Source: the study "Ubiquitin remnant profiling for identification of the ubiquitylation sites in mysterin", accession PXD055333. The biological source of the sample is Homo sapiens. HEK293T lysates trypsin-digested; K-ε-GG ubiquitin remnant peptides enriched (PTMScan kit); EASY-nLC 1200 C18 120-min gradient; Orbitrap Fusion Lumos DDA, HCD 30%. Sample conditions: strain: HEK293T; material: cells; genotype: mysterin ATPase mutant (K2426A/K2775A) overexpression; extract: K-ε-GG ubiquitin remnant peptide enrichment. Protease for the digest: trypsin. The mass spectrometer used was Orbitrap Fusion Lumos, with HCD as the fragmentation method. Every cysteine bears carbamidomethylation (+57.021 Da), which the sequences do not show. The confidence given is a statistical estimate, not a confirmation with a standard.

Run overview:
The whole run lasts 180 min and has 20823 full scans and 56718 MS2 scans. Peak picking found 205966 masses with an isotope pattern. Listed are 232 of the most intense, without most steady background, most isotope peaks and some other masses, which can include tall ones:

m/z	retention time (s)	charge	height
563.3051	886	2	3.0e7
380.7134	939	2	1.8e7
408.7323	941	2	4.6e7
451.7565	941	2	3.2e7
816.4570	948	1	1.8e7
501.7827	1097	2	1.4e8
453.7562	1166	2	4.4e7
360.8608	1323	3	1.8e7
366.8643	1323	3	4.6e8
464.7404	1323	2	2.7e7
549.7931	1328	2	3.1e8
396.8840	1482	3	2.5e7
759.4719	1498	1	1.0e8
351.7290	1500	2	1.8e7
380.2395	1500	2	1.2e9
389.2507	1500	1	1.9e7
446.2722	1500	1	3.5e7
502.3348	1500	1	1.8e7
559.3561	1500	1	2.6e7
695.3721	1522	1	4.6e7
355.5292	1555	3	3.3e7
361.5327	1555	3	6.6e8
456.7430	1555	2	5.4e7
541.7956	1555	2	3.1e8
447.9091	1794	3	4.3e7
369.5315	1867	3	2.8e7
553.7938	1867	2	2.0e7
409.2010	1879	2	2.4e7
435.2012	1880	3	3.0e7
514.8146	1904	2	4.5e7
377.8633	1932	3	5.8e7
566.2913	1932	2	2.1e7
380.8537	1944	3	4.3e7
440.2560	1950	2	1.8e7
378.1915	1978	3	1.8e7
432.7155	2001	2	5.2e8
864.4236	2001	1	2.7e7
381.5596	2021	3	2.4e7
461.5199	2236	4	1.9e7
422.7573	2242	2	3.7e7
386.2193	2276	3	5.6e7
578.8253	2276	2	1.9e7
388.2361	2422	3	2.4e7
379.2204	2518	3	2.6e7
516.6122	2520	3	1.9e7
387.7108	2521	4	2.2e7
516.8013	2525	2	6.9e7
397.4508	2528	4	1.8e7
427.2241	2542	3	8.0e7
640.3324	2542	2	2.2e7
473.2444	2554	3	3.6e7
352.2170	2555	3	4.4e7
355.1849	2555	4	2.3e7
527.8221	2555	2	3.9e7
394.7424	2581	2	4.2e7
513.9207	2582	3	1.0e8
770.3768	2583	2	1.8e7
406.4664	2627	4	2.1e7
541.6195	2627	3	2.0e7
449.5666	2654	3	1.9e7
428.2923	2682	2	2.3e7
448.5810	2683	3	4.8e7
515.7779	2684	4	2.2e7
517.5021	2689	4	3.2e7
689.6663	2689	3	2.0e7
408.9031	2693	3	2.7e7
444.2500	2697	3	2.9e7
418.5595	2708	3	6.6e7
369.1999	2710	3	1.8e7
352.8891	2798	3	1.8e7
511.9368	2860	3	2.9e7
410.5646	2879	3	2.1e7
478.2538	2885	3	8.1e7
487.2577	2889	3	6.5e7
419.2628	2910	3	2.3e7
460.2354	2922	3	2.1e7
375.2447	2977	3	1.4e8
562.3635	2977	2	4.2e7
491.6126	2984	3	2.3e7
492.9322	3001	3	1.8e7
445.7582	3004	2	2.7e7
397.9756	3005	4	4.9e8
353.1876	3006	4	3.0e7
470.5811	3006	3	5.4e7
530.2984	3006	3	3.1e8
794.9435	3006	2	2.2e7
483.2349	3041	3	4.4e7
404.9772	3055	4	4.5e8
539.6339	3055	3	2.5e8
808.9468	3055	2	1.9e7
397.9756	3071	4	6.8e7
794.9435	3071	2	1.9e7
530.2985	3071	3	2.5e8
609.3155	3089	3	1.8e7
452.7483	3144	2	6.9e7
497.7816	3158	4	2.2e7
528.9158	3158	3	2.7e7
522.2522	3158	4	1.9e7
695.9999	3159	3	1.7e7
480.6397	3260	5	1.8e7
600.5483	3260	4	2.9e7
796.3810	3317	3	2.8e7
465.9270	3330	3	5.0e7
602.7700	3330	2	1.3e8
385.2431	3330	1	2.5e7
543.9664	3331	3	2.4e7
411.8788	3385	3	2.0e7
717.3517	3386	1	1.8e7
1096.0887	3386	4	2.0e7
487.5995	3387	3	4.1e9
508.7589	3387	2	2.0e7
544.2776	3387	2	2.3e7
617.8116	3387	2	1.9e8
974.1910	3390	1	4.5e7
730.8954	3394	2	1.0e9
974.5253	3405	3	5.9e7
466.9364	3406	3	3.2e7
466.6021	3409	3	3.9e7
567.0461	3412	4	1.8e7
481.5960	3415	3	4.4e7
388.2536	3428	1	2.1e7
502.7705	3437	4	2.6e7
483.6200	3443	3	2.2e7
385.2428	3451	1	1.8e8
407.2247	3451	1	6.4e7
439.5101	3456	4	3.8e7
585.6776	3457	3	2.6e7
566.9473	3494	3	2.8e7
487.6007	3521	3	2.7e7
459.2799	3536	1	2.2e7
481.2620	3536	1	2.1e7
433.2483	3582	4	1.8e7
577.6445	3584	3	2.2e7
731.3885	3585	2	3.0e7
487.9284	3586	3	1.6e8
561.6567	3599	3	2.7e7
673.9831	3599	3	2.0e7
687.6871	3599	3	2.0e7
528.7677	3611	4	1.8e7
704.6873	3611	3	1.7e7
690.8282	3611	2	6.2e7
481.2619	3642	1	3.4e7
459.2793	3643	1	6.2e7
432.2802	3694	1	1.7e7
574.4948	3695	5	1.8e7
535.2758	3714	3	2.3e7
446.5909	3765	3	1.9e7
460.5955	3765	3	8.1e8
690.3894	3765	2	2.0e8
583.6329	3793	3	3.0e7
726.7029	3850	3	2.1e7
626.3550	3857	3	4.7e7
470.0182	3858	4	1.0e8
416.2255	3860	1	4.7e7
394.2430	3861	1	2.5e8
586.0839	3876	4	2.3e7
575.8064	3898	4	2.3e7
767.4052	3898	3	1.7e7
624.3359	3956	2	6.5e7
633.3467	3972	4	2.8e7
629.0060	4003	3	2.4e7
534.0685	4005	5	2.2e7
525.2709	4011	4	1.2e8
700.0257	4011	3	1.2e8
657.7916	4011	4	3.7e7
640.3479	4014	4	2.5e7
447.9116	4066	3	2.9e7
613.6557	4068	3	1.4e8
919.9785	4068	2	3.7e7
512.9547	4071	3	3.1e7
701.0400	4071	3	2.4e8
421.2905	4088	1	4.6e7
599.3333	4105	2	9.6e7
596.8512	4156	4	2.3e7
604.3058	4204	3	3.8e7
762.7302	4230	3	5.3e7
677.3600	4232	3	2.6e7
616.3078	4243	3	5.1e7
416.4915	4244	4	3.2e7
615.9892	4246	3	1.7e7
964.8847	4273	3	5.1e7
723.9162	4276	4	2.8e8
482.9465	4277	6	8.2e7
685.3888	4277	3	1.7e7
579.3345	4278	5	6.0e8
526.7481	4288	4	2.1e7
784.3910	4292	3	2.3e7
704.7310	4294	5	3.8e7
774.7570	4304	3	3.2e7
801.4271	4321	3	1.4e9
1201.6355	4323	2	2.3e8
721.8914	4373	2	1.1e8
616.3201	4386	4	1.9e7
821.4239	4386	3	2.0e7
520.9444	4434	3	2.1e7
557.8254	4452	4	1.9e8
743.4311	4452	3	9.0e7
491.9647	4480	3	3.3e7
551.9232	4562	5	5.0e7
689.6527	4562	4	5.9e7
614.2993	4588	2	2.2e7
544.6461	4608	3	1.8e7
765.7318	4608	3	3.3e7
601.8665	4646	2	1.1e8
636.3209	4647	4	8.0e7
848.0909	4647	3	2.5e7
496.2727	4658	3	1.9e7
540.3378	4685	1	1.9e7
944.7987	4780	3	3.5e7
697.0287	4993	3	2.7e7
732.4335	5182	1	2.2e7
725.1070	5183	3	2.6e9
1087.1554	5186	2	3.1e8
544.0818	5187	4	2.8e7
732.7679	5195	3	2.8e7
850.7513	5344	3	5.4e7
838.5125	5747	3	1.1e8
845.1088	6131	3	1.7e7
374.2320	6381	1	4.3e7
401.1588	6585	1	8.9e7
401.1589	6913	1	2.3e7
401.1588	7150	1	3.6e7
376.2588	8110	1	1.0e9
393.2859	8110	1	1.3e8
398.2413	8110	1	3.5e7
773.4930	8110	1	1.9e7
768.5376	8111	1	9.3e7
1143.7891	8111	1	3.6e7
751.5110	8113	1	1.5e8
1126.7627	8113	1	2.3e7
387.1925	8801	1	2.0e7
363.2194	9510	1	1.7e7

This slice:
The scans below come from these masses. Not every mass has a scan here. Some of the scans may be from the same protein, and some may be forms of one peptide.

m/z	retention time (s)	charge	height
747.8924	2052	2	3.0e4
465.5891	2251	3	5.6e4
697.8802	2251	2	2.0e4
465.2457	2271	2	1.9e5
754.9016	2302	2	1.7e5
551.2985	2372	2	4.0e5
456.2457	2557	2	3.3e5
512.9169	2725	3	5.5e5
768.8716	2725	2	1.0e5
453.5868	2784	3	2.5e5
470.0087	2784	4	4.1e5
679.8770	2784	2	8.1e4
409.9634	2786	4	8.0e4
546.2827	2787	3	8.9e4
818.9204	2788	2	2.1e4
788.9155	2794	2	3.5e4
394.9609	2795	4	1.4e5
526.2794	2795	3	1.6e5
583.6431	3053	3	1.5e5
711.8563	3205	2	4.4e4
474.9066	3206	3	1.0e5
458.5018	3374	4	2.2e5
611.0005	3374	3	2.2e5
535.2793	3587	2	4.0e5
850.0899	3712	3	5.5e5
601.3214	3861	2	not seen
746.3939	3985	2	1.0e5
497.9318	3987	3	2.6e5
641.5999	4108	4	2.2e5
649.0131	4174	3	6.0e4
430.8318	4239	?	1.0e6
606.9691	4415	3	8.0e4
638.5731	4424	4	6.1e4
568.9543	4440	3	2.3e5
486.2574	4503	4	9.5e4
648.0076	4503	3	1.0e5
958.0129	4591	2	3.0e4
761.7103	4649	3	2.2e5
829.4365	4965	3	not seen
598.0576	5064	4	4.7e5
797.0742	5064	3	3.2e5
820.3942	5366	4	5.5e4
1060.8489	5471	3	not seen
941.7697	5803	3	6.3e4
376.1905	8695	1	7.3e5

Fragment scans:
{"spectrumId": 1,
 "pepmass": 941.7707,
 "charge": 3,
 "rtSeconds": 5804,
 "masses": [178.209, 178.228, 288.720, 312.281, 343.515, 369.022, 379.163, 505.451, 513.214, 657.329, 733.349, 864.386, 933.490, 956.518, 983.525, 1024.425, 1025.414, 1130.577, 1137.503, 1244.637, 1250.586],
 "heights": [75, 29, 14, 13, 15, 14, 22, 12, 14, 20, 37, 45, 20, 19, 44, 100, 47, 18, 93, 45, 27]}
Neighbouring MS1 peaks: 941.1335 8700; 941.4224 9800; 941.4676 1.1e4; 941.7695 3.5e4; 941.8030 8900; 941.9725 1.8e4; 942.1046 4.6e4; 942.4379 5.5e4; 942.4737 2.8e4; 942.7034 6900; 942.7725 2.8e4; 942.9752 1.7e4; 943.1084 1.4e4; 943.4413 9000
Putative IDs:
1. QITK[GG]EDFATFDYILCMDESNLR (uncertain, 60%)
From: Low molecular weight phosphotyrosine protein phosphatase (ACP1, P24666), if the peptide is right
Peak assignments:
m/z 733.35: y(6)
m/z 864.39: y(7)
m/z 1024.43: y(8)
m/z 1137.50: y(9)
m/z 1250.59: y(10)

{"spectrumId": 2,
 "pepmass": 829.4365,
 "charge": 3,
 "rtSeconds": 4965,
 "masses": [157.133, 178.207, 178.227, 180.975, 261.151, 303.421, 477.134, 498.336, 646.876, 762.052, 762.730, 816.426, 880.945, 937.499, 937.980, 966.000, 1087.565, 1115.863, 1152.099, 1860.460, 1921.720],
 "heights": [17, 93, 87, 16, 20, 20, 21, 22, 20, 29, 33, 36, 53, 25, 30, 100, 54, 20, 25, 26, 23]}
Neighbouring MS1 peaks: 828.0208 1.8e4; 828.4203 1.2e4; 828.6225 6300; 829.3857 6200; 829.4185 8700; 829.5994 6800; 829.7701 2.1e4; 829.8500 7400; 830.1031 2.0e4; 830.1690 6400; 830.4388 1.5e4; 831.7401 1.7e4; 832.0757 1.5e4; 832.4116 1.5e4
Putative IDs:
1. ALEK[GG]GIEILTDMSRPVELSDR (uncertain, 60%)
From: T-complex protein 1 subunit delta (CCT4, P50991), if the peptide is right
Peak assignments:
m/z 157.13: a(2)
m/z 816.43: y(14)^2
m/z 880.95: y(15)^2
m/z 937.50: y(16)^2
m/z 966.00: y(17)^2

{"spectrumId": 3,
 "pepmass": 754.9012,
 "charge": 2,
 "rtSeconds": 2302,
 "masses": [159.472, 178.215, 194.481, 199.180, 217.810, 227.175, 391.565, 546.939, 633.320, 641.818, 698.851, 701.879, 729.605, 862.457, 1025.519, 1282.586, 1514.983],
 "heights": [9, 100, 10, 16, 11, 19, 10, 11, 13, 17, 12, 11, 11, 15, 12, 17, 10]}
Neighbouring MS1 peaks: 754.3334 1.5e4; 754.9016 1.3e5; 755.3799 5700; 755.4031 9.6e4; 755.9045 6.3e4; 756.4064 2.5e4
Putative IDs:
1. LLEQYKEESK[GG]K (uncertain, 45%)
2. LLEQYK[GG]EESKK (outside chance, 35%)
3. LLEQYKEESKK[GG] (outside chance, 10%)
The fragments leave the site open.
From: Heterogeneous nuclear ribonucleoprotein U (HNRNPU, Q00839)
Peak assignments for the first candidate:
m/z 199.18: a(2)
m/z 227.18: b(2)
m/z 641.82: y(9)^2
m/z 862.46: y(6)
m/z 1025.52: y(7)

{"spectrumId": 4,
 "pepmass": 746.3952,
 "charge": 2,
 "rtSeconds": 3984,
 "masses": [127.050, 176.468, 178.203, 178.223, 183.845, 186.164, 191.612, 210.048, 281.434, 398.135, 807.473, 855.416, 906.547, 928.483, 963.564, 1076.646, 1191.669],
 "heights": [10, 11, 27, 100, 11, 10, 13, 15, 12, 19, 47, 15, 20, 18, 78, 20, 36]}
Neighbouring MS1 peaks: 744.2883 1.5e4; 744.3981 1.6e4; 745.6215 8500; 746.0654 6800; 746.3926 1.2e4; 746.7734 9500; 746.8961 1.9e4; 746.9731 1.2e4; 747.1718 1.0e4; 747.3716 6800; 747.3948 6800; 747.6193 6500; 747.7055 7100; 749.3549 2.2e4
Putative IDs:
1. N[Deamidated]GQDLGVAFK[GG]ISK (probable, 85%)
From: Heterogeneous nuclear ribonucleoprotein U (HNRNPU, Q00839)
Peak assignments:
m/z 398.14: b(4)-18
m/z 807.47: y(6)
m/z 906.55: y(7)
m/z 963.56: y(8)
m/z 1076.65: y(9)
m/z 1191.67: y(10)

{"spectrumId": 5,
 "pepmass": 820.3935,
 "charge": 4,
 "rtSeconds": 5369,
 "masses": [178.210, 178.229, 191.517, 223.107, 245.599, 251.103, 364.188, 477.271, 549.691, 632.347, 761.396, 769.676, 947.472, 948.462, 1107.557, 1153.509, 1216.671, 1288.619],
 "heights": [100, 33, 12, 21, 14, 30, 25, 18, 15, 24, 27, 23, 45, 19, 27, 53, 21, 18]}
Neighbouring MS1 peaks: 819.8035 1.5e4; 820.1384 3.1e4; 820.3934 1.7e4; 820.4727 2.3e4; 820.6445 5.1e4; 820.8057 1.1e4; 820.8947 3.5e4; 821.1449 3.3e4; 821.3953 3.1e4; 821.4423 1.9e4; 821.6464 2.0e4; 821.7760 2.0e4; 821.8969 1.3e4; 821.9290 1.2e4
Putative IDs:
1. SYILTQGPLPNTCGHFWEMVWEQK[GG]SR (probable, 90%)
From: Tyrosine-protein phosphatase non-receptor type 1 (PTPN1, P18031)
Peak assignments:
m/z 223.11: a(2)
m/z 251.10: b(2)
m/z 364.19: b(3)
m/z 477.27: b(4)
m/z 632.35: y(4)
m/z 761.40: y(5)
m/z 947.47: y(6)
m/z 1153.51: y(17)^2
m/z 1288.62: y(9)-18

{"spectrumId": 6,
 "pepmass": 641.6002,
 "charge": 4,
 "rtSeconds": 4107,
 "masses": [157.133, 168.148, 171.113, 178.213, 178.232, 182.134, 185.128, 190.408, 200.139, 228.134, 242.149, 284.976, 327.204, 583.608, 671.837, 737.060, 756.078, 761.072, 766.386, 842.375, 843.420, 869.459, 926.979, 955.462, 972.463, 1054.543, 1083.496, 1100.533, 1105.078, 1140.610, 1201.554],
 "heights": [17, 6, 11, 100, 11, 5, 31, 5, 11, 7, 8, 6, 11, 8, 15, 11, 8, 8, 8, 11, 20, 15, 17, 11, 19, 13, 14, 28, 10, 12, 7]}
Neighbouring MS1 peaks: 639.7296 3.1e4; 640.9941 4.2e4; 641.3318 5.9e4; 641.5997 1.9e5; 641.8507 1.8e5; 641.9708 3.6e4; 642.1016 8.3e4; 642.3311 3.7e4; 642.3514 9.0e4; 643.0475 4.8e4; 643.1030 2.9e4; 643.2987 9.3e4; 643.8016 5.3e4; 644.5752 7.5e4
Putative IDs:
1. IAVAAASKPAVEIK[GG]QEGDTFYIK (uncertain, 50%)
2. IAVAAASK[GG]PAVEIKQEGDTFYIK (uncertain, 40%)
The fragments leave the site open.
From: Cellular retinoic acid-binding protein 2 (CRABP2, P29373)
Peak assignments for the first candidate:
m/z 157.13: a(2)
m/z 185.13: b(2)
m/z 242.15: int. AVA
m/z 671.84: y(10)^2
m/z 737.06: y(19)^3
m/z 843.42: y(7)
m/z 972.46: y(8)
m/z 1083.50: y(9)-17
m/z 1100.53: y(9)
m/z 1105.08: y(19)^2
m/z 1140.61: y(20)^2

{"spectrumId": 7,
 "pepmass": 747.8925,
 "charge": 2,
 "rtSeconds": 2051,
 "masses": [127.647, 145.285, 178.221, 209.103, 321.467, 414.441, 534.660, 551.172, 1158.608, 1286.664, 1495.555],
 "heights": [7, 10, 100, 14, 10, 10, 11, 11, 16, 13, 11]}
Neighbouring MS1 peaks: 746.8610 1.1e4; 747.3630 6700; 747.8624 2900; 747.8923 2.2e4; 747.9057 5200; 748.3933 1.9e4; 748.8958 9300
Putative IDs:
1. HAQGEK[GG]TAGINVR (uncertain, 60%)
From: T-complex protein 1 subunit delta (CCT4, P50991), if the peptide is right
Peak assignments:
m/z 209.10: b(2)
m/z 1158.61: y(10)
m/z 1286.66: y(11)

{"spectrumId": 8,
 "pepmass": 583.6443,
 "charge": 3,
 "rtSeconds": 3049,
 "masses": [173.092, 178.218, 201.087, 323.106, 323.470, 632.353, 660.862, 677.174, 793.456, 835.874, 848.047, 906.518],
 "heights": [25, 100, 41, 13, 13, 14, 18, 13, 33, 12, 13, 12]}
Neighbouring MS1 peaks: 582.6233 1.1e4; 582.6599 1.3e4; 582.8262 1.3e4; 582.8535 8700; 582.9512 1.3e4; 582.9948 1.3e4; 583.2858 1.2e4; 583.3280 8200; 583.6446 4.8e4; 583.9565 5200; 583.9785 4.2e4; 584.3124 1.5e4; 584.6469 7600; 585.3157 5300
Putative IDs:
1. AEVEGK[GG]DLPEHAVLK (probable, 90%)
From: Heterogeneous nuclear ribonucleoprotein U (HNRNPU, Q00839)
Peak assignments:
m/z 173.09: a(2)
m/z 201.09: b(2)
m/z 632.35: y(10)^2
m/z 660.86: y(11)^2
m/z 793.46: y(7)

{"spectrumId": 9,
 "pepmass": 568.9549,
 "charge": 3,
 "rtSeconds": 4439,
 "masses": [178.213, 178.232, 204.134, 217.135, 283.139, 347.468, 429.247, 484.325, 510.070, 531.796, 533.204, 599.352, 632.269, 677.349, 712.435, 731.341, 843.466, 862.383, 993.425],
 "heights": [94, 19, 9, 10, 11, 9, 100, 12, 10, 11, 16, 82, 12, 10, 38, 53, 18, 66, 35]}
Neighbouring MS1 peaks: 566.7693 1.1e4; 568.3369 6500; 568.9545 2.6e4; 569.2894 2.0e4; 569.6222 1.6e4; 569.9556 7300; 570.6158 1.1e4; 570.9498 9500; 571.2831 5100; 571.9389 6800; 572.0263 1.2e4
Putative IDs:
1. KDCEVVMMIGLPGAGK (secure, 99%)
From: Heterogeneous nuclear ribonucleoprotein U (HNRNPU, Q00839)
Peak assignments:
m/z 204.13: y(2)
m/z 283.14: int. PGAG
m/z 429.25: y(5)
m/z 533.20: b(4)
m/z 599.35: y(7)
m/z 632.27: b(5)
m/z 712.44: y(8)
m/z 731.34: b(6)
m/z 843.47: y(9)
m/z 862.38: b(7)
m/z 993.43: b(8)

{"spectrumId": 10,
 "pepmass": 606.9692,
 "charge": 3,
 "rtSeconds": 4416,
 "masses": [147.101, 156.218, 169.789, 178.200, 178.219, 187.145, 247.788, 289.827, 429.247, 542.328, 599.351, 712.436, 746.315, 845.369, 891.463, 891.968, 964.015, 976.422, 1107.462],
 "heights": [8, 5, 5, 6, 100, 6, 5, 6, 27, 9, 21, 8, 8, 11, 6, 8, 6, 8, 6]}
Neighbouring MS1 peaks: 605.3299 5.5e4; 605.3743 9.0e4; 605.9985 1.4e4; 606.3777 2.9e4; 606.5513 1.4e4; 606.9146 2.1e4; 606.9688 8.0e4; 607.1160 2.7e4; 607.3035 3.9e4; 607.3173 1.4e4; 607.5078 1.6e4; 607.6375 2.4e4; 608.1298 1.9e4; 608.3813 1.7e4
Against scan 9, the neutral mass is about 114.04 Da heavier. Shared peaks include scan 9's y(5), y(7) and y(8). Shifted by that mass: that scan's b(5) to 746.32, b(7) to 976.42, b(8) to 1107.46.
Putative IDs:
1. K[GG]DCEVVMMIGLPGAGK (probable, 90%)
From: Heterogeneous nuclear ribonucleoprotein U (HNRNPU, Q00839)
Peak assignments:
m/z 429.25: y(5)
m/z 542.33: y(6)
m/z 599.35: y(7)
m/z 712.44: y(8)
m/z 746.32: b(5)
m/z 976.42: b(7)
m/z 1107.46: b(8)

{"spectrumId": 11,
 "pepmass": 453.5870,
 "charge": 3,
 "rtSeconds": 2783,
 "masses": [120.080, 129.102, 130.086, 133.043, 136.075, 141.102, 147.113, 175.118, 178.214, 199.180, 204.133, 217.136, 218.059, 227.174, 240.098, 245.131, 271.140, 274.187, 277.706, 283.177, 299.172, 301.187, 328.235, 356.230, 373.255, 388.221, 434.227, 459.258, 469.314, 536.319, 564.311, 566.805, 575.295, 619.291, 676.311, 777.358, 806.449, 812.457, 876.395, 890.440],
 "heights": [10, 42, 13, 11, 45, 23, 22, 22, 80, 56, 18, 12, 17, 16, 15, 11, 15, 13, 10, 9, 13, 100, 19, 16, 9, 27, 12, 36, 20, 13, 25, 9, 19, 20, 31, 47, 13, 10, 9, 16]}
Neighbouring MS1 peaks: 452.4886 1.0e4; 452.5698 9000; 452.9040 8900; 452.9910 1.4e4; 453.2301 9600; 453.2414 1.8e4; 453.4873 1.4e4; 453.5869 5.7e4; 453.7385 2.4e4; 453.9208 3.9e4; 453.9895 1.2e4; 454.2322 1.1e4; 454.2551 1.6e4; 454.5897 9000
Putative IDs:
1. LLK[GG]ITGCASPGK (secure, 99%)
From: T-complex protein 1 subunit delta (CCT4, P50991)
Peak assignments:
m/z 129.10: y(1)-18
m/z 130.09: y(1)-17
m/z 133.04: imm. C(cam)
m/z 147.11: y(1)
m/z 199.18: a(2)
m/z 204.13: y(2)
m/z 218.06: int. GC
m/z 227.17: b(2)
m/z 283.18: y(3)-18
m/z 301.19: y(3)
m/z 328.24: int. LK[GG]-28
m/z 356.23: int. LK[GG]
m/z 388.22: y(4)
m/z 459.26: y(5)
m/z 469.31: b(3)
m/z 619.29: y(6)
m/z 676.31: y(7)
m/z 777.36: y(8)
m/z 890.44: y(9)

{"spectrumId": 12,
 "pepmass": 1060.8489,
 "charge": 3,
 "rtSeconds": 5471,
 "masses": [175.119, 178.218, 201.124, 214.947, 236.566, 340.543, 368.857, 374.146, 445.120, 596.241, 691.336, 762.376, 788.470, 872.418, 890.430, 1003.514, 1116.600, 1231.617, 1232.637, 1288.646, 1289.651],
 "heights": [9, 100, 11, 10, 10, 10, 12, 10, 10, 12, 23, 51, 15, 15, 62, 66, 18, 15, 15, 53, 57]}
Putative IDs:
1. TLFK[GG]LASETEDNDNSLGDILQASDNLSR (probable, 90%)
From: ADP-ribosylation factor-binding protein GGA3 (GGA3, Q9NZ52)
Peak assignments:
m/z 175.12: y(1)
m/z 201.12: int. SL
m/z 691.34: y(6)
m/z 762.38: y(7)
m/z 788.47: b(6)
m/z 872.42: y(8)-18
m/z 890.43: y(8)
m/z 1003.51: y(9)
m/z 1116.60: y(10)
m/z 1231.62: y(11)
m/z 1288.65: y(12)
m/z 1289.65: y(12) isotope

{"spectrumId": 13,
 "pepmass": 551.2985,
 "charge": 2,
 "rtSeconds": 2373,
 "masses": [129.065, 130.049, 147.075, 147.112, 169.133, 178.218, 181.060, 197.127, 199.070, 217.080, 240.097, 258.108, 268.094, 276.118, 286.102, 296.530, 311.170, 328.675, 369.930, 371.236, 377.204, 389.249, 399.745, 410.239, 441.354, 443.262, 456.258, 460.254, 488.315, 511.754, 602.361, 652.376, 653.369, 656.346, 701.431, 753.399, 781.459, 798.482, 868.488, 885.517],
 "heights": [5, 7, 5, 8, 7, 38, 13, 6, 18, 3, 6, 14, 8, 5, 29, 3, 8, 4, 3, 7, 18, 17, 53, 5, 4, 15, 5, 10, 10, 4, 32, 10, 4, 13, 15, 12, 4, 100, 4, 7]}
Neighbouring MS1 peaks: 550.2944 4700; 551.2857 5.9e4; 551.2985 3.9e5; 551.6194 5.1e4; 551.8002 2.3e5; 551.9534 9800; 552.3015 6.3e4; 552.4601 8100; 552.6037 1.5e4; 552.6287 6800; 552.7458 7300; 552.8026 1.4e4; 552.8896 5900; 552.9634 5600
Putative IDs:
1. [Acetyl]-SSSPVNVK[GG]K (probable, 95%)
From: Heterogeneous nuclear ribonucleoprotein U (HNRNPU, Q00839)
Peak assignments:
m/z 130.05: b(1)
m/z 147.11: y(1)
m/z 169.13: int. PV-28
m/z 197.13: int. PV
m/z 199.07: b(2)-18
m/z 217.08: b(2)
m/z 276.12: a(3)
m/z 286.10: b(3)-18
m/z 311.17: int. PVN
m/z 389.25: y(2)
m/z 399.75: y(6)^2
m/z 410.24: int. PVNV
m/z 443.26: y(7)^2
m/z 456.26: int. NVK[GG]
m/z 488.32: y(3)
m/z 602.36: y(4)
m/z 652.38: int. PVNVK[GG]
m/z 701.43: y(5)
m/z 781.46: y(6)-17
m/z 798.48: y(6)
m/z 868.49: y(7)-17
m/z 885.52: y(7)

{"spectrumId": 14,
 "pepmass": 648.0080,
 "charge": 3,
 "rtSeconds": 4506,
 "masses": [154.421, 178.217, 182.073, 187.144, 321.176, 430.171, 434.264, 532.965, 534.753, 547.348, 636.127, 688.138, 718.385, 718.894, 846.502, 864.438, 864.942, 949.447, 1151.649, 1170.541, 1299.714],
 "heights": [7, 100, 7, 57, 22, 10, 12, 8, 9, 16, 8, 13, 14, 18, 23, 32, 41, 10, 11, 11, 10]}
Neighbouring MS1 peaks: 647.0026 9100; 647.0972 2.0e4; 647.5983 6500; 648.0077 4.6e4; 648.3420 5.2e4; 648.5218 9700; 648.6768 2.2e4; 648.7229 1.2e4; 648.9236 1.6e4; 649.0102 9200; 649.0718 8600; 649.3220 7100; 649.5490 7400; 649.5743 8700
Putative IDs:
1. TLYEHFSAFGK[GG]ILSSK (secure, 99%)
From: Polyadenylate-binding protein 4-like (PABPC4L, P0CB38)
Peak assignments:
m/z 187.14: a(2)
m/z 321.18: y(3)
m/z 430.17: int. YEH
m/z 434.26: y(4)
m/z 547.35: y(5)
m/z 718.39: y(12)^2
m/z 846.50: y(7)
m/z 864.44: y(14)^2
m/z 864.94: y(14)^2 isotope
m/z 949.45: b(8)
m/z 1151.65: y(10)

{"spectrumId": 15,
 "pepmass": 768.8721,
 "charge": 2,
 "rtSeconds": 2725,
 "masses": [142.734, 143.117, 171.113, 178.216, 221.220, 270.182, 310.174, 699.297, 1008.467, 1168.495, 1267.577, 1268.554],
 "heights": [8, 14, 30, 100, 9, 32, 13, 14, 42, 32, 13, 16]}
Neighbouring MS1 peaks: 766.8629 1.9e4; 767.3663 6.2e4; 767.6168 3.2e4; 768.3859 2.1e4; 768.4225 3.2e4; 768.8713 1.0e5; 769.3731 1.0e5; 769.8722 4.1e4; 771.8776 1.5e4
Putative IDs:
1. AVVVCPK[GG]DEDYK (probable, 90%)
From: Heterogeneous nuclear ribonucleoprotein U (HNRNPU, Q00839)
Peak assignments:
m/z 143.12: a(2)
m/z 171.11: b(2)
m/z 270.18: b(3)
m/z 310.17: y(2)
m/z 699.30: int. PK[GG]DED
m/z 1008.47: y(7)
m/z 1168.50: y(8)
m/z 1267.58: y(9)

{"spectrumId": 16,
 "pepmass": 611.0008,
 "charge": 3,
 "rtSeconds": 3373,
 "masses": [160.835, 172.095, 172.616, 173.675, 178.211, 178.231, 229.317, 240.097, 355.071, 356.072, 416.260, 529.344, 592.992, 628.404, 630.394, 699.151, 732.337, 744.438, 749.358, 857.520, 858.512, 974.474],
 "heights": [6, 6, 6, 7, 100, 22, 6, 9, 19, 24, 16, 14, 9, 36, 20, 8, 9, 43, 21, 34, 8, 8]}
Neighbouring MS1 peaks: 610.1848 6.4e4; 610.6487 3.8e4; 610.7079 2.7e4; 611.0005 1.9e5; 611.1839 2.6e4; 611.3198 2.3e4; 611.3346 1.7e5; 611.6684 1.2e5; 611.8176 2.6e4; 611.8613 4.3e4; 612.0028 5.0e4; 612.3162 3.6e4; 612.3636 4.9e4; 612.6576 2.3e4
Putative IDs:
1. KQMADTGK[GG]LNTLLQR (probable, 85%)
From: Heterogeneous nuclear ribonucleoprotein U (HNRNPU, Q00839)
Peak assignments:
m/z 416.26: y(3)
m/z 529.34: y(4)
m/z 630.39: y(5)
m/z 732.34: b(7)
m/z 744.44: y(6)
m/z 857.52: y(7)
m/z 974.47: b(8)

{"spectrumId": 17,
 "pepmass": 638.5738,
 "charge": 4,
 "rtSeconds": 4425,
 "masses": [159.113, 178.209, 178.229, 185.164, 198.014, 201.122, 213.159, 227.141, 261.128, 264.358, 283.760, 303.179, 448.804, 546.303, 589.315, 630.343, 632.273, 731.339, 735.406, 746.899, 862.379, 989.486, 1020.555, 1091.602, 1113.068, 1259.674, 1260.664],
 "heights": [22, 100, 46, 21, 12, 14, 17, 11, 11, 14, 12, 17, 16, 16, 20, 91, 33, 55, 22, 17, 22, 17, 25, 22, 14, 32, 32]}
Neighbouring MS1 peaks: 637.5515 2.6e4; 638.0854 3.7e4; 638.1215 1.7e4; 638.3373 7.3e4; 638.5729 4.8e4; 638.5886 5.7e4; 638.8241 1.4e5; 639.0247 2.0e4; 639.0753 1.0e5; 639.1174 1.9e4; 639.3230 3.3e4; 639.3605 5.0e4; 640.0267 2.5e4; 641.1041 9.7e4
Relative to scan 9, the neutral mass is about 846.42 Da heavier. Shared peaks include that scan's b(5), b(6) and b(7).
Putative IDs:
1. KDCEVVMM[Oxidation]IGLPGAGK[GG]TTWVTK (uncertain, 55%)
From: Heterogeneous nuclear ribonucleoprotein U (HNRNPU, Q00839), if the peptide is right
Peak assignments:
m/z 630.34: y(11)^2
m/z 632.27: b(5)
m/z 731.34: b(6)
m/z 735.41: y(6)
m/z 862.38: b(7)
m/z 1259.67: y(11)

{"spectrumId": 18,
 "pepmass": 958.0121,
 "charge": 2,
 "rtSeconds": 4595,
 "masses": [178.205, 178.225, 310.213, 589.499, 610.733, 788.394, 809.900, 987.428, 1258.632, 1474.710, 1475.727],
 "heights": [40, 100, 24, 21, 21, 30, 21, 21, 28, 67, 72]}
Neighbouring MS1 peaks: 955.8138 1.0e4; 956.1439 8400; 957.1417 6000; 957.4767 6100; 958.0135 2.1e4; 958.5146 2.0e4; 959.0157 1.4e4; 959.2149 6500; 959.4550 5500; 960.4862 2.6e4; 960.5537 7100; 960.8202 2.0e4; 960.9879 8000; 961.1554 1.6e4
Putative IDs:
1. LTLISEDIK[GG]SYYTVR (uncertain, 60%)
From: Tyrosine-protein phosphatase non-receptor type 1 (PTPN1, P18031), if the peptide is right
Peak assignments:
m/z 310.21: b(3)-18
m/z 788.39: y(6)
m/z 1258.63: y(9)
m/z 1474.71: y(11)

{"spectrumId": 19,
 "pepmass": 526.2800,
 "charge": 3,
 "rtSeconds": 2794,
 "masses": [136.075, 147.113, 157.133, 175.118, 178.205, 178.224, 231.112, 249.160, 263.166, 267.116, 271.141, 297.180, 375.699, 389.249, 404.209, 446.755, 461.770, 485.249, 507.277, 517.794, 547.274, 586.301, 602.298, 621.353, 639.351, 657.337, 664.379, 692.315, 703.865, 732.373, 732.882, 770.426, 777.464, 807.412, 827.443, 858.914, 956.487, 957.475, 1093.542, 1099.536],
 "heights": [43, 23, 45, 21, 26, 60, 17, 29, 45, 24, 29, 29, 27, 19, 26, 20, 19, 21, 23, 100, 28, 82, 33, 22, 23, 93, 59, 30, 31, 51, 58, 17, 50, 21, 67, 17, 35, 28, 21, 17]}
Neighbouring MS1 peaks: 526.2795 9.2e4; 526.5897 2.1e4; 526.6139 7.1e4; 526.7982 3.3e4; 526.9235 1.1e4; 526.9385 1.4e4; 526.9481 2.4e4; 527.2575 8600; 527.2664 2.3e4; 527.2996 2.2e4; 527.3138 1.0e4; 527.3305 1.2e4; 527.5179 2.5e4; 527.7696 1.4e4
Putative IDs:
1. IK[GG]QHEGLATFYR (secure, 99%)
From: 2',5'-phosphodiesterase 12 (PDE12, Q6L8Q7)
Peak assignments:
m/z 136.08: imm. Y
m/z 175.12: y(1)
m/z 375.70: b(5)^2
m/z 404.21: b(6)^2
m/z 485.25: y(3)
m/z 547.27: y(9)^2
m/z 586.30: y(4)
m/z 602.30: y(10)-18^2
m/z 621.35: b(4)
m/z 657.34: y(5)
m/z 732.37: y(11)^2
m/z 770.43: y(6)
m/z 807.41: b(6)
m/z 827.44: y(7)
m/z 956.49: y(8)
m/z 1093.54: y(9)

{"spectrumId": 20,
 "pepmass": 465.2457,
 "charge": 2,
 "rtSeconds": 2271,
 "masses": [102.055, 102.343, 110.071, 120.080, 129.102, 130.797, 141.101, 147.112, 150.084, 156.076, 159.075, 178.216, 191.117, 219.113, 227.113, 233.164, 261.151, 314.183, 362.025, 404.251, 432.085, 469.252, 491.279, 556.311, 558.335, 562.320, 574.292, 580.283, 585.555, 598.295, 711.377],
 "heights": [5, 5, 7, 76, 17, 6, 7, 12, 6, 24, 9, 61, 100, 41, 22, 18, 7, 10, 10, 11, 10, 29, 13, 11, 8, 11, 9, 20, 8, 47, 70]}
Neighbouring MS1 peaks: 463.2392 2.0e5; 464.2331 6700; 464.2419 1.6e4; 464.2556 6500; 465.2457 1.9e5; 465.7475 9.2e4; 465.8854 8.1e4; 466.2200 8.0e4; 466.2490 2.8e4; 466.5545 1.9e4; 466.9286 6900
Putative IDs:
1. AFLEK[GG]AH (secure, 99%)
From: Low molecular weight phosphotyrosine protein phosphatase (ACP1, P24666)
Peak assignments:
m/z 102.06: imm. E
m/z 110.07: imm. H
m/z 120.08: imm. F
m/z 156.08: y(1)
m/z 191.12: a(2)
m/z 219.11: b(2)
m/z 227.11: y(2)
m/z 314.18: b(3)-18
m/z 469.25: y(3)
m/z 556.31: int. LEK[GG]A
m/z 580.28: y(4)-18
m/z 598.30: y(4)
m/z 711.38: y(5)

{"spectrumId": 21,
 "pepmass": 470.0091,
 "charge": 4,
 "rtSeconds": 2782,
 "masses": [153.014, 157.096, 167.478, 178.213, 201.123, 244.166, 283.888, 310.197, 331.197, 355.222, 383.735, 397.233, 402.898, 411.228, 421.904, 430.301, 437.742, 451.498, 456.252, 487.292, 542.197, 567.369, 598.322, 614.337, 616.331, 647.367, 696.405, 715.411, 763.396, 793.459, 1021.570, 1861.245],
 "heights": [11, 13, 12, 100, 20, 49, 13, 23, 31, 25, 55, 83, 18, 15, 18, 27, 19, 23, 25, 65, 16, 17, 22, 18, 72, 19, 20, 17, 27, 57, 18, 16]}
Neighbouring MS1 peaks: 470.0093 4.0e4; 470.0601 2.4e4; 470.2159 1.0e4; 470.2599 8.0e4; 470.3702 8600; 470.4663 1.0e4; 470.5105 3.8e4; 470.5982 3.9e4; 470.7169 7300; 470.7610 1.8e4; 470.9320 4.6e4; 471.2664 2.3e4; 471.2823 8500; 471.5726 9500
Putative IDs:
1. KAEVEGK[GG]DLPEHAVLK (uncertain, 55%)
2. K[GG]AEVEGKDLPEHAVLK (outside chance, 35%)
The fragments leave the site open.
From: Heterogeneous nuclear ribonucleoprotein U (HNRNPU, Q00839)
Peak assignments for the first candidate:
m/z 397.23: y(7)^2
m/z 411.23: b(4)-17
m/z 421.90: y(10)^3
m/z 430.30: y(4)
m/z 696.41: y(6)
m/z 793.46: y(7)
m/z 1021.57: y(9)

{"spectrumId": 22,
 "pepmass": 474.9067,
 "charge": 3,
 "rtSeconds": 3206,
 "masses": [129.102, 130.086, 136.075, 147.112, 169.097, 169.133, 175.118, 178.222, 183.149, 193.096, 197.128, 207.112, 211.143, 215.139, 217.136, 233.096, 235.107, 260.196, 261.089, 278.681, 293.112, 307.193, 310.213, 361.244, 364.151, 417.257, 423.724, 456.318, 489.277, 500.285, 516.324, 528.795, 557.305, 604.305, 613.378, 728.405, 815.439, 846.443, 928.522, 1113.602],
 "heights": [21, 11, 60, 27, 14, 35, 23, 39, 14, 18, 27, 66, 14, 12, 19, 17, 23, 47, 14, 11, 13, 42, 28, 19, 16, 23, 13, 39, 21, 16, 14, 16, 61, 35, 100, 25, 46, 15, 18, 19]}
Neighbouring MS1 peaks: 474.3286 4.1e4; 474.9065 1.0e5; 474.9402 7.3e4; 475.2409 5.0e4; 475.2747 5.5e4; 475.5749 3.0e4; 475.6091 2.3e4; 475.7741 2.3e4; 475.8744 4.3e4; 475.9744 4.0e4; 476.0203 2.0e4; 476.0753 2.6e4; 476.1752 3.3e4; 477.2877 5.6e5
Putative IDs:
1. AYEMLSDPVK[GG]R (secure, 99%)
From: DnaJ homolog subfamily C member 2 (DNAJC2, Q99543)
Peak assignments:
m/z 136.08: imm. Y
m/z 169.13: int. PV-28
m/z 175.12: y(1)
m/z 197.13: int. PV
m/z 207.11: a(2)
m/z 233.10: int. EM-28
m/z 235.11: b(2)
m/z 261.09: int. EM
m/z 293.11: int. YE
m/z 307.19: y(4)^2
m/z 364.15: b(3)
m/z 417.26: y(2)
m/z 516.32: y(3)
m/z 613.38: y(4)
m/z 728.41: y(5)
m/z 815.44: y(6)
m/z 928.52: y(7)

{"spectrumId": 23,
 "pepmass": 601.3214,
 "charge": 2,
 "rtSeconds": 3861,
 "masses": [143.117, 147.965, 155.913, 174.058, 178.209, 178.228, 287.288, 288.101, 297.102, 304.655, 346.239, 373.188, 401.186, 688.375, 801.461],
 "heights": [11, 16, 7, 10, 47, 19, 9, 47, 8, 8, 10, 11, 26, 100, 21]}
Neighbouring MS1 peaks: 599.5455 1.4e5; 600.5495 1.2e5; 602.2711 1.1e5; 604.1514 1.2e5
Putative IDs:
1. [Acetyl]-MNLLPK[GG]SSR (secure, 99%)
From: eEF1A lysine and N-terminal methyltransferase (METTL13, Q8N6R0)
Peak assignments:
m/z 174.06: b(1)
m/z 288.10: b(2)
m/z 373.19: a(3)
m/z 401.19: b(3)
m/z 688.38: y(5)
m/z 801.46: y(6)

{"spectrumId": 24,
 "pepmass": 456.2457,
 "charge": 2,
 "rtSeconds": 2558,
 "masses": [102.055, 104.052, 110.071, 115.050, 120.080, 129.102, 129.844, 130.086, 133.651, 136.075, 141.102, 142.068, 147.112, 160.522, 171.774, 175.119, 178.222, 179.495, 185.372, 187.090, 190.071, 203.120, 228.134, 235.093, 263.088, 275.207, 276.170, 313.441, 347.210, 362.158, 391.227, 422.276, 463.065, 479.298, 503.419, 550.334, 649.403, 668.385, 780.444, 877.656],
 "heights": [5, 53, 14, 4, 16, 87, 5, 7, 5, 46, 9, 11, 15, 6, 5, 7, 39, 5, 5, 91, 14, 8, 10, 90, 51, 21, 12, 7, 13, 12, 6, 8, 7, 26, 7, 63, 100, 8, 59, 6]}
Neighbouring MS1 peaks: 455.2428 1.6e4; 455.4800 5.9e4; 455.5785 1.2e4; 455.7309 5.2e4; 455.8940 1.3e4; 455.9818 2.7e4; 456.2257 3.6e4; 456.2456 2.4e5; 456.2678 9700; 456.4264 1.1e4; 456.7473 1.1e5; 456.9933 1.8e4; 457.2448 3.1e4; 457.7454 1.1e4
Putative IDs:
1. MMVAGFKK (secure, 99%)
From: Heterogeneous nuclear ribonucleoprotein U (HNRNPU, Q00839)
Peak assignments:
m/z 104.05: imm. M
m/z 120.08: imm. F
m/z 129.10: y(1)-18
m/z 130.09: y(1)-17
m/z 147.11: y(1)
m/z 228.13: int. VAG
m/z 235.09: a(2)
m/z 263.09: b(2)
m/z 275.21: y(2)
m/z 276.17: int. FK
m/z 362.16: b(3)
m/z 422.28: y(3)
m/z 479.30: y(4)
m/z 550.33: y(5)
m/z 649.40: y(6)
m/z 780.44: y(7)

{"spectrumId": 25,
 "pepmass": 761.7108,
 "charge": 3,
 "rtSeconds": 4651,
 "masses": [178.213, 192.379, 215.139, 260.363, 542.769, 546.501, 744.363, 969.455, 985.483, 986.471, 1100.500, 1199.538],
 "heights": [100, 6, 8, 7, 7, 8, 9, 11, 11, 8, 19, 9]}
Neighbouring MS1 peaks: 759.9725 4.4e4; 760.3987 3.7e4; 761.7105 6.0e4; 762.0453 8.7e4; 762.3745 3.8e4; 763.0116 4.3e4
Putative IDs:
1. ELVDK[GG]ATNVVMNYSEIESK (uncertain, 60%)
From: Clathrin interactor 1 (CLINT1, Q14677), if the peptide is right
Peak assignments:
m/z 215.14: a(2)
m/z 969.46: y(8)
m/z 985.48: b(8)
m/z 1100.50: y(9)
m/z 1199.54: y(10)

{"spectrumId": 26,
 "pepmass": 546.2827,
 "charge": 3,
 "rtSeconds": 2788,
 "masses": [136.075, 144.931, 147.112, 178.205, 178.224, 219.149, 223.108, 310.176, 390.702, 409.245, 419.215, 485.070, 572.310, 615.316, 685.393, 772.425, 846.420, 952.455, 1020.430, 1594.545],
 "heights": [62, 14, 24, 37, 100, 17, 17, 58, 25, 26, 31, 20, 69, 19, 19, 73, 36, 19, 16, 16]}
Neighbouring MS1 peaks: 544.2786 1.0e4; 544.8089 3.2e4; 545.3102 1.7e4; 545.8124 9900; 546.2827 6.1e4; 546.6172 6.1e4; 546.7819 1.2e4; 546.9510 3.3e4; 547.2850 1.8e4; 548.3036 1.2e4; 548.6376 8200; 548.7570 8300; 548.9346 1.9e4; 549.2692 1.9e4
Putative IDs:
1. SRK[GG]ESYSIYVYK (secure, 99%)
From: Histone H2B type 1-J (H2BC11, P06899) (or a close relative)
Peak assignments:
m/z 136.08: imm. Y
m/z 147.11: y(1)
m/z 310.18: y(2)
m/z 409.25: y(3)
m/z 572.31: y(4)
m/z 615.32: b(4)
m/z 685.39: y(5)
m/z 772.43: y(6)
m/z 952.46: b(7)

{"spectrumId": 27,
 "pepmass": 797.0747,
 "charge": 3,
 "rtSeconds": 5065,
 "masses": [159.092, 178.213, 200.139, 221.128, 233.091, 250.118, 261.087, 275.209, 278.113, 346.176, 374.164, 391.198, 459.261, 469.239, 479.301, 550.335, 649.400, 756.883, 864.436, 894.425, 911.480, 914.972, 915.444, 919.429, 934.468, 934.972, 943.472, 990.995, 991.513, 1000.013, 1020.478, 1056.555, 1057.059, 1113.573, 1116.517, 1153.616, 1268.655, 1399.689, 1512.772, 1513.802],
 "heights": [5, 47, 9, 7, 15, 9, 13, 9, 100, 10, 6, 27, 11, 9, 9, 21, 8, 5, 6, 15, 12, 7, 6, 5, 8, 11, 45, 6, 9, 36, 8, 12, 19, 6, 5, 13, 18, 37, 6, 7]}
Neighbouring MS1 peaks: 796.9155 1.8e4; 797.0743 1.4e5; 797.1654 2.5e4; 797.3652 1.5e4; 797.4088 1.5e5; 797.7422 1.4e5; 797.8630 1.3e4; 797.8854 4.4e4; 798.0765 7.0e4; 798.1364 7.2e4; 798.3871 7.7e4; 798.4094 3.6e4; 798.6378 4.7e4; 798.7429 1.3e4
Relative to scan 24, this peptide measures about 1477.73 Da heavier. Shared peaks include scan 24's y(2), y(4), y(5) and y(6).
Putative IDs:
1. YNILGTNTIMDK[GG]MMVAGFKK (secure, 99%)
From: Heterogeneous nuclear ribonucleoprotein U (HNRNPU, Q00839)
Peak assignments:
m/z 250.12: a(2)
m/z 261.09: b(2)-17
m/z 275.21: y(2)
m/z 278.11: b(2)
m/z 374.16: int. GTNT
m/z 391.20: b(3)
m/z 479.30: y(4)
m/z 550.34: y(5)
m/z 649.40: y(6)
m/z 756.88: y(12)^2
m/z 864.44: y(14)^2
m/z 911.48: y(8)
m/z 914.97: y(15)^2
m/z 934.47: y(16)-18^2
m/z 934.97: y(16)-18^2 isotope
m/z 943.47: y(16)^2
m/z 991.00: y(17)-18^2
m/z 991.51: y(17)-17^2
m/z 1000.01: y(17)^2
m/z 1056.56: y(18)^2
m/z 1057.06: y(18)^2 isotope
m/z 1113.57: y(19)^2
m/z 1153.62: y(9)
m/z 1268.66: y(10)
m/z 1399.69: y(11)
m/z 1512.77: y(12)

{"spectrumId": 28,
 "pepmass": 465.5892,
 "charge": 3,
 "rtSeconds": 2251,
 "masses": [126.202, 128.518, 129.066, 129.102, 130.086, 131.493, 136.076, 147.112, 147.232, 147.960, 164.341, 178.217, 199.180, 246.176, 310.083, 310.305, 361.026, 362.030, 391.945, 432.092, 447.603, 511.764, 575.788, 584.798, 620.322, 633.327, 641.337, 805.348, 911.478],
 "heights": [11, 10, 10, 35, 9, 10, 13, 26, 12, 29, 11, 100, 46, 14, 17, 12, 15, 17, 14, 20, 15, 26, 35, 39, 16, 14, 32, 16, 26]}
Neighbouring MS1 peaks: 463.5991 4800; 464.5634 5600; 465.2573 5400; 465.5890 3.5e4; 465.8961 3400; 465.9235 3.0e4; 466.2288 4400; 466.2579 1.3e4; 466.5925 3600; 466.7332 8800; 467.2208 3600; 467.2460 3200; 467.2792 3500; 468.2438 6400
Putative IDs:
1. LLEQYKEESKK (secure, 99%)
From: Heterogeneous nuclear ribonucleoprotein U (HNRNPU, Q00839)
Peak assignments:
m/z 129.10: y(1)-18
m/z 130.09: y(1)-17
m/z 136.08: imm. Y
m/z 147.11: y(1)
m/z 199.18: a(2)
m/z 511.76: y(8)-17^2
m/z 575.79: y(9)-18^2
m/z 584.80: y(9)^2
m/z 620.32: y(5)
m/z 641.34: y(10)^2
m/z 911.48: y(7)

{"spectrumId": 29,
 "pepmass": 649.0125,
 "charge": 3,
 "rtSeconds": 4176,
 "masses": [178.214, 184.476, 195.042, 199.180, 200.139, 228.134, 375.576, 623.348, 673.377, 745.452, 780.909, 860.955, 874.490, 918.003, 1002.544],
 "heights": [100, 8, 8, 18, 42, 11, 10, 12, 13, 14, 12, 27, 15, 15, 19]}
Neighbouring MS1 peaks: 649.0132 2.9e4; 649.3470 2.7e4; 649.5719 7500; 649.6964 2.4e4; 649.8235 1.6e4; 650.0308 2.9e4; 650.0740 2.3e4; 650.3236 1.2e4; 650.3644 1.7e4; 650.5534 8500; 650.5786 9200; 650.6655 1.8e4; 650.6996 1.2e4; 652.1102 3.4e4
Putative IDs:
1. NLSDVATK[GG]QEGLESVLK (probable, 90%)
From: Junction plakoglobin (JUP, P14923)
Peak assignments:
m/z 200.14: a(2)
m/z 228.13: b(2)
m/z 673.38: y(11)^2
m/z 745.45: y(7)
m/z 874.49: y(8)
m/z 1002.54: y(9)

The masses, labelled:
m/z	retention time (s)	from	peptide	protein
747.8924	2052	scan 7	HAQGEK[GG]TAGINVR (uncertain)	CCT4, if the peptide is right
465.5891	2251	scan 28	LLEQYKEESKK	HNRNPU
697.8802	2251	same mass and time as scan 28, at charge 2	LLEQYKEESKK	HNRNPU
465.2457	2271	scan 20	AFLEK[GG]AH	ACP1
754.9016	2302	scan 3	LLEQYKEESK[GG]K (site uncertain)	HNRNPU
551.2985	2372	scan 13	[Acetyl]-SSSPVNVK[GG]K	HNRNPU
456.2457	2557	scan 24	MMVAGFKK	HNRNPU
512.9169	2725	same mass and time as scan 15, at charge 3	AVVVCPK[GG]DEDYK	HNRNPU
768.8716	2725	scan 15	AVVVCPK[GG]DEDYK	HNRNPU
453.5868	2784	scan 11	LLK[GG]ITGCASPGK	CCT4
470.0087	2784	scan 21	KAEVEGK[GG]DLPEHAVLK (site uncertain)	HNRNPU
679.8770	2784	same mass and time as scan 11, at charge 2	LLK[GG]ITGCASPGK	CCT4
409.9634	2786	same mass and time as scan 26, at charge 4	SRK[GG]ESYSIYVYK	H2BC11 (or a close relative)
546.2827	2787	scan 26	SRK[GG]ESYSIYVYK	H2BC11 (or a close relative)
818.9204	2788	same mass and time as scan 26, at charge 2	SRK[GG]ESYSIYVYK	H2BC11 (or a close relative)
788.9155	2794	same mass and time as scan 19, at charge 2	IK[GG]QHEGLATFYR	PDE12
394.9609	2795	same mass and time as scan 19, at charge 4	IK[GG]QHEGLATFYR	PDE12
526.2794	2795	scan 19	IK[GG]QHEGLATFYR	PDE12
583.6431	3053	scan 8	AEVEGK[GG]DLPEHAVLK	HNRNPU
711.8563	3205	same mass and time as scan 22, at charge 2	AYEMLSDPVK[GG]R	DNAJC2
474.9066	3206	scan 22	AYEMLSDPVK[GG]R	DNAJC2
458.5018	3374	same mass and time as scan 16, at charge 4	KQMADTGK[GG]LNTLLQR	HNRNPU
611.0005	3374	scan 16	KQMADTGK[GG]LNTLLQR	HNRNPU
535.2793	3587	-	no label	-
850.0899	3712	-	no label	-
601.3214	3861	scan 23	[Acetyl]-MNLLPK[GG]SSR	METTL13
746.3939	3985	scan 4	N[Deamidated]GQDLGVAFK[GG]ISK	HNRNPU
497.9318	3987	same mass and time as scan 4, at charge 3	N[Deamidated]GQDLGVAFK[GG]ISK	HNRNPU
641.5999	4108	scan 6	IAVAAASKPAVEIK[GG]QEGDTFYIK (site uncertain)	CRABP2
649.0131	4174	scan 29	NLSDVATK[GG]QEGLESVLK	JUP
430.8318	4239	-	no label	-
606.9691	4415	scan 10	K[GG]DCEVVMMIGLPGAGK	HNRNPU
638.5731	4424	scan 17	KDCEVVMM[Oxidation]IGLPGAGK[GG]TTWVTK (uncertain)	HNRNPU, if the peptide is right
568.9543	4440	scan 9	KDCEVVMMIGLPGAGK	HNRNPU
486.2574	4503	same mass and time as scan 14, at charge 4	TLYEHFSAFGK[GG]ILSSK	PABPC4L
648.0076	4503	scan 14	TLYEHFSAFGK[GG]ILSSK	PABPC4L
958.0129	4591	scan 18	LTLISEDIK[GG]SYYTVR (uncertain)	PTPN1, if the peptide is right
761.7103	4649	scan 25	ELVDK[GG]ATNVVMNYSEIESK (uncertain)	CLINT1, if the peptide is right
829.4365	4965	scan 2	ALEK[GG]GIEILTDMSRPVELSDR (uncertain)	CCT4, if the peptide is right
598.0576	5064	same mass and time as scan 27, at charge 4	YNILGTNTIMDK[GG]MMVAGFKK	HNRNPU
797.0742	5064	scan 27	YNILGTNTIMDK[GG]MMVAGFKK	HNRNPU
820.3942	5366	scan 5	SYILTQGPLPNTCGHFWEMVWEQK[GG]SR	PTPN1
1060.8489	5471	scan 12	TLFK[GG]LASETEDNDNSLGDILQASDNLSR	GGA3
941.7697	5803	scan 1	QITK[GG]EDFATFDYILCMDESNLR (uncertain)	ACP1, if the peptide is right
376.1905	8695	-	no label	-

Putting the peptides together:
- Scans 3, 4, 8, 9, 10, 13, 15, 16, 21, 24, 27 and 28: 10 peptides of Heterogeneous nuclear ribonucleoprotein U (HNRNPU, Q00839). These scans cover residues 2-10, 424-436, 495-510, 525-558, 603-614, 620-635 and 665-675 of its 825 residues. Scan 17 may belong here too.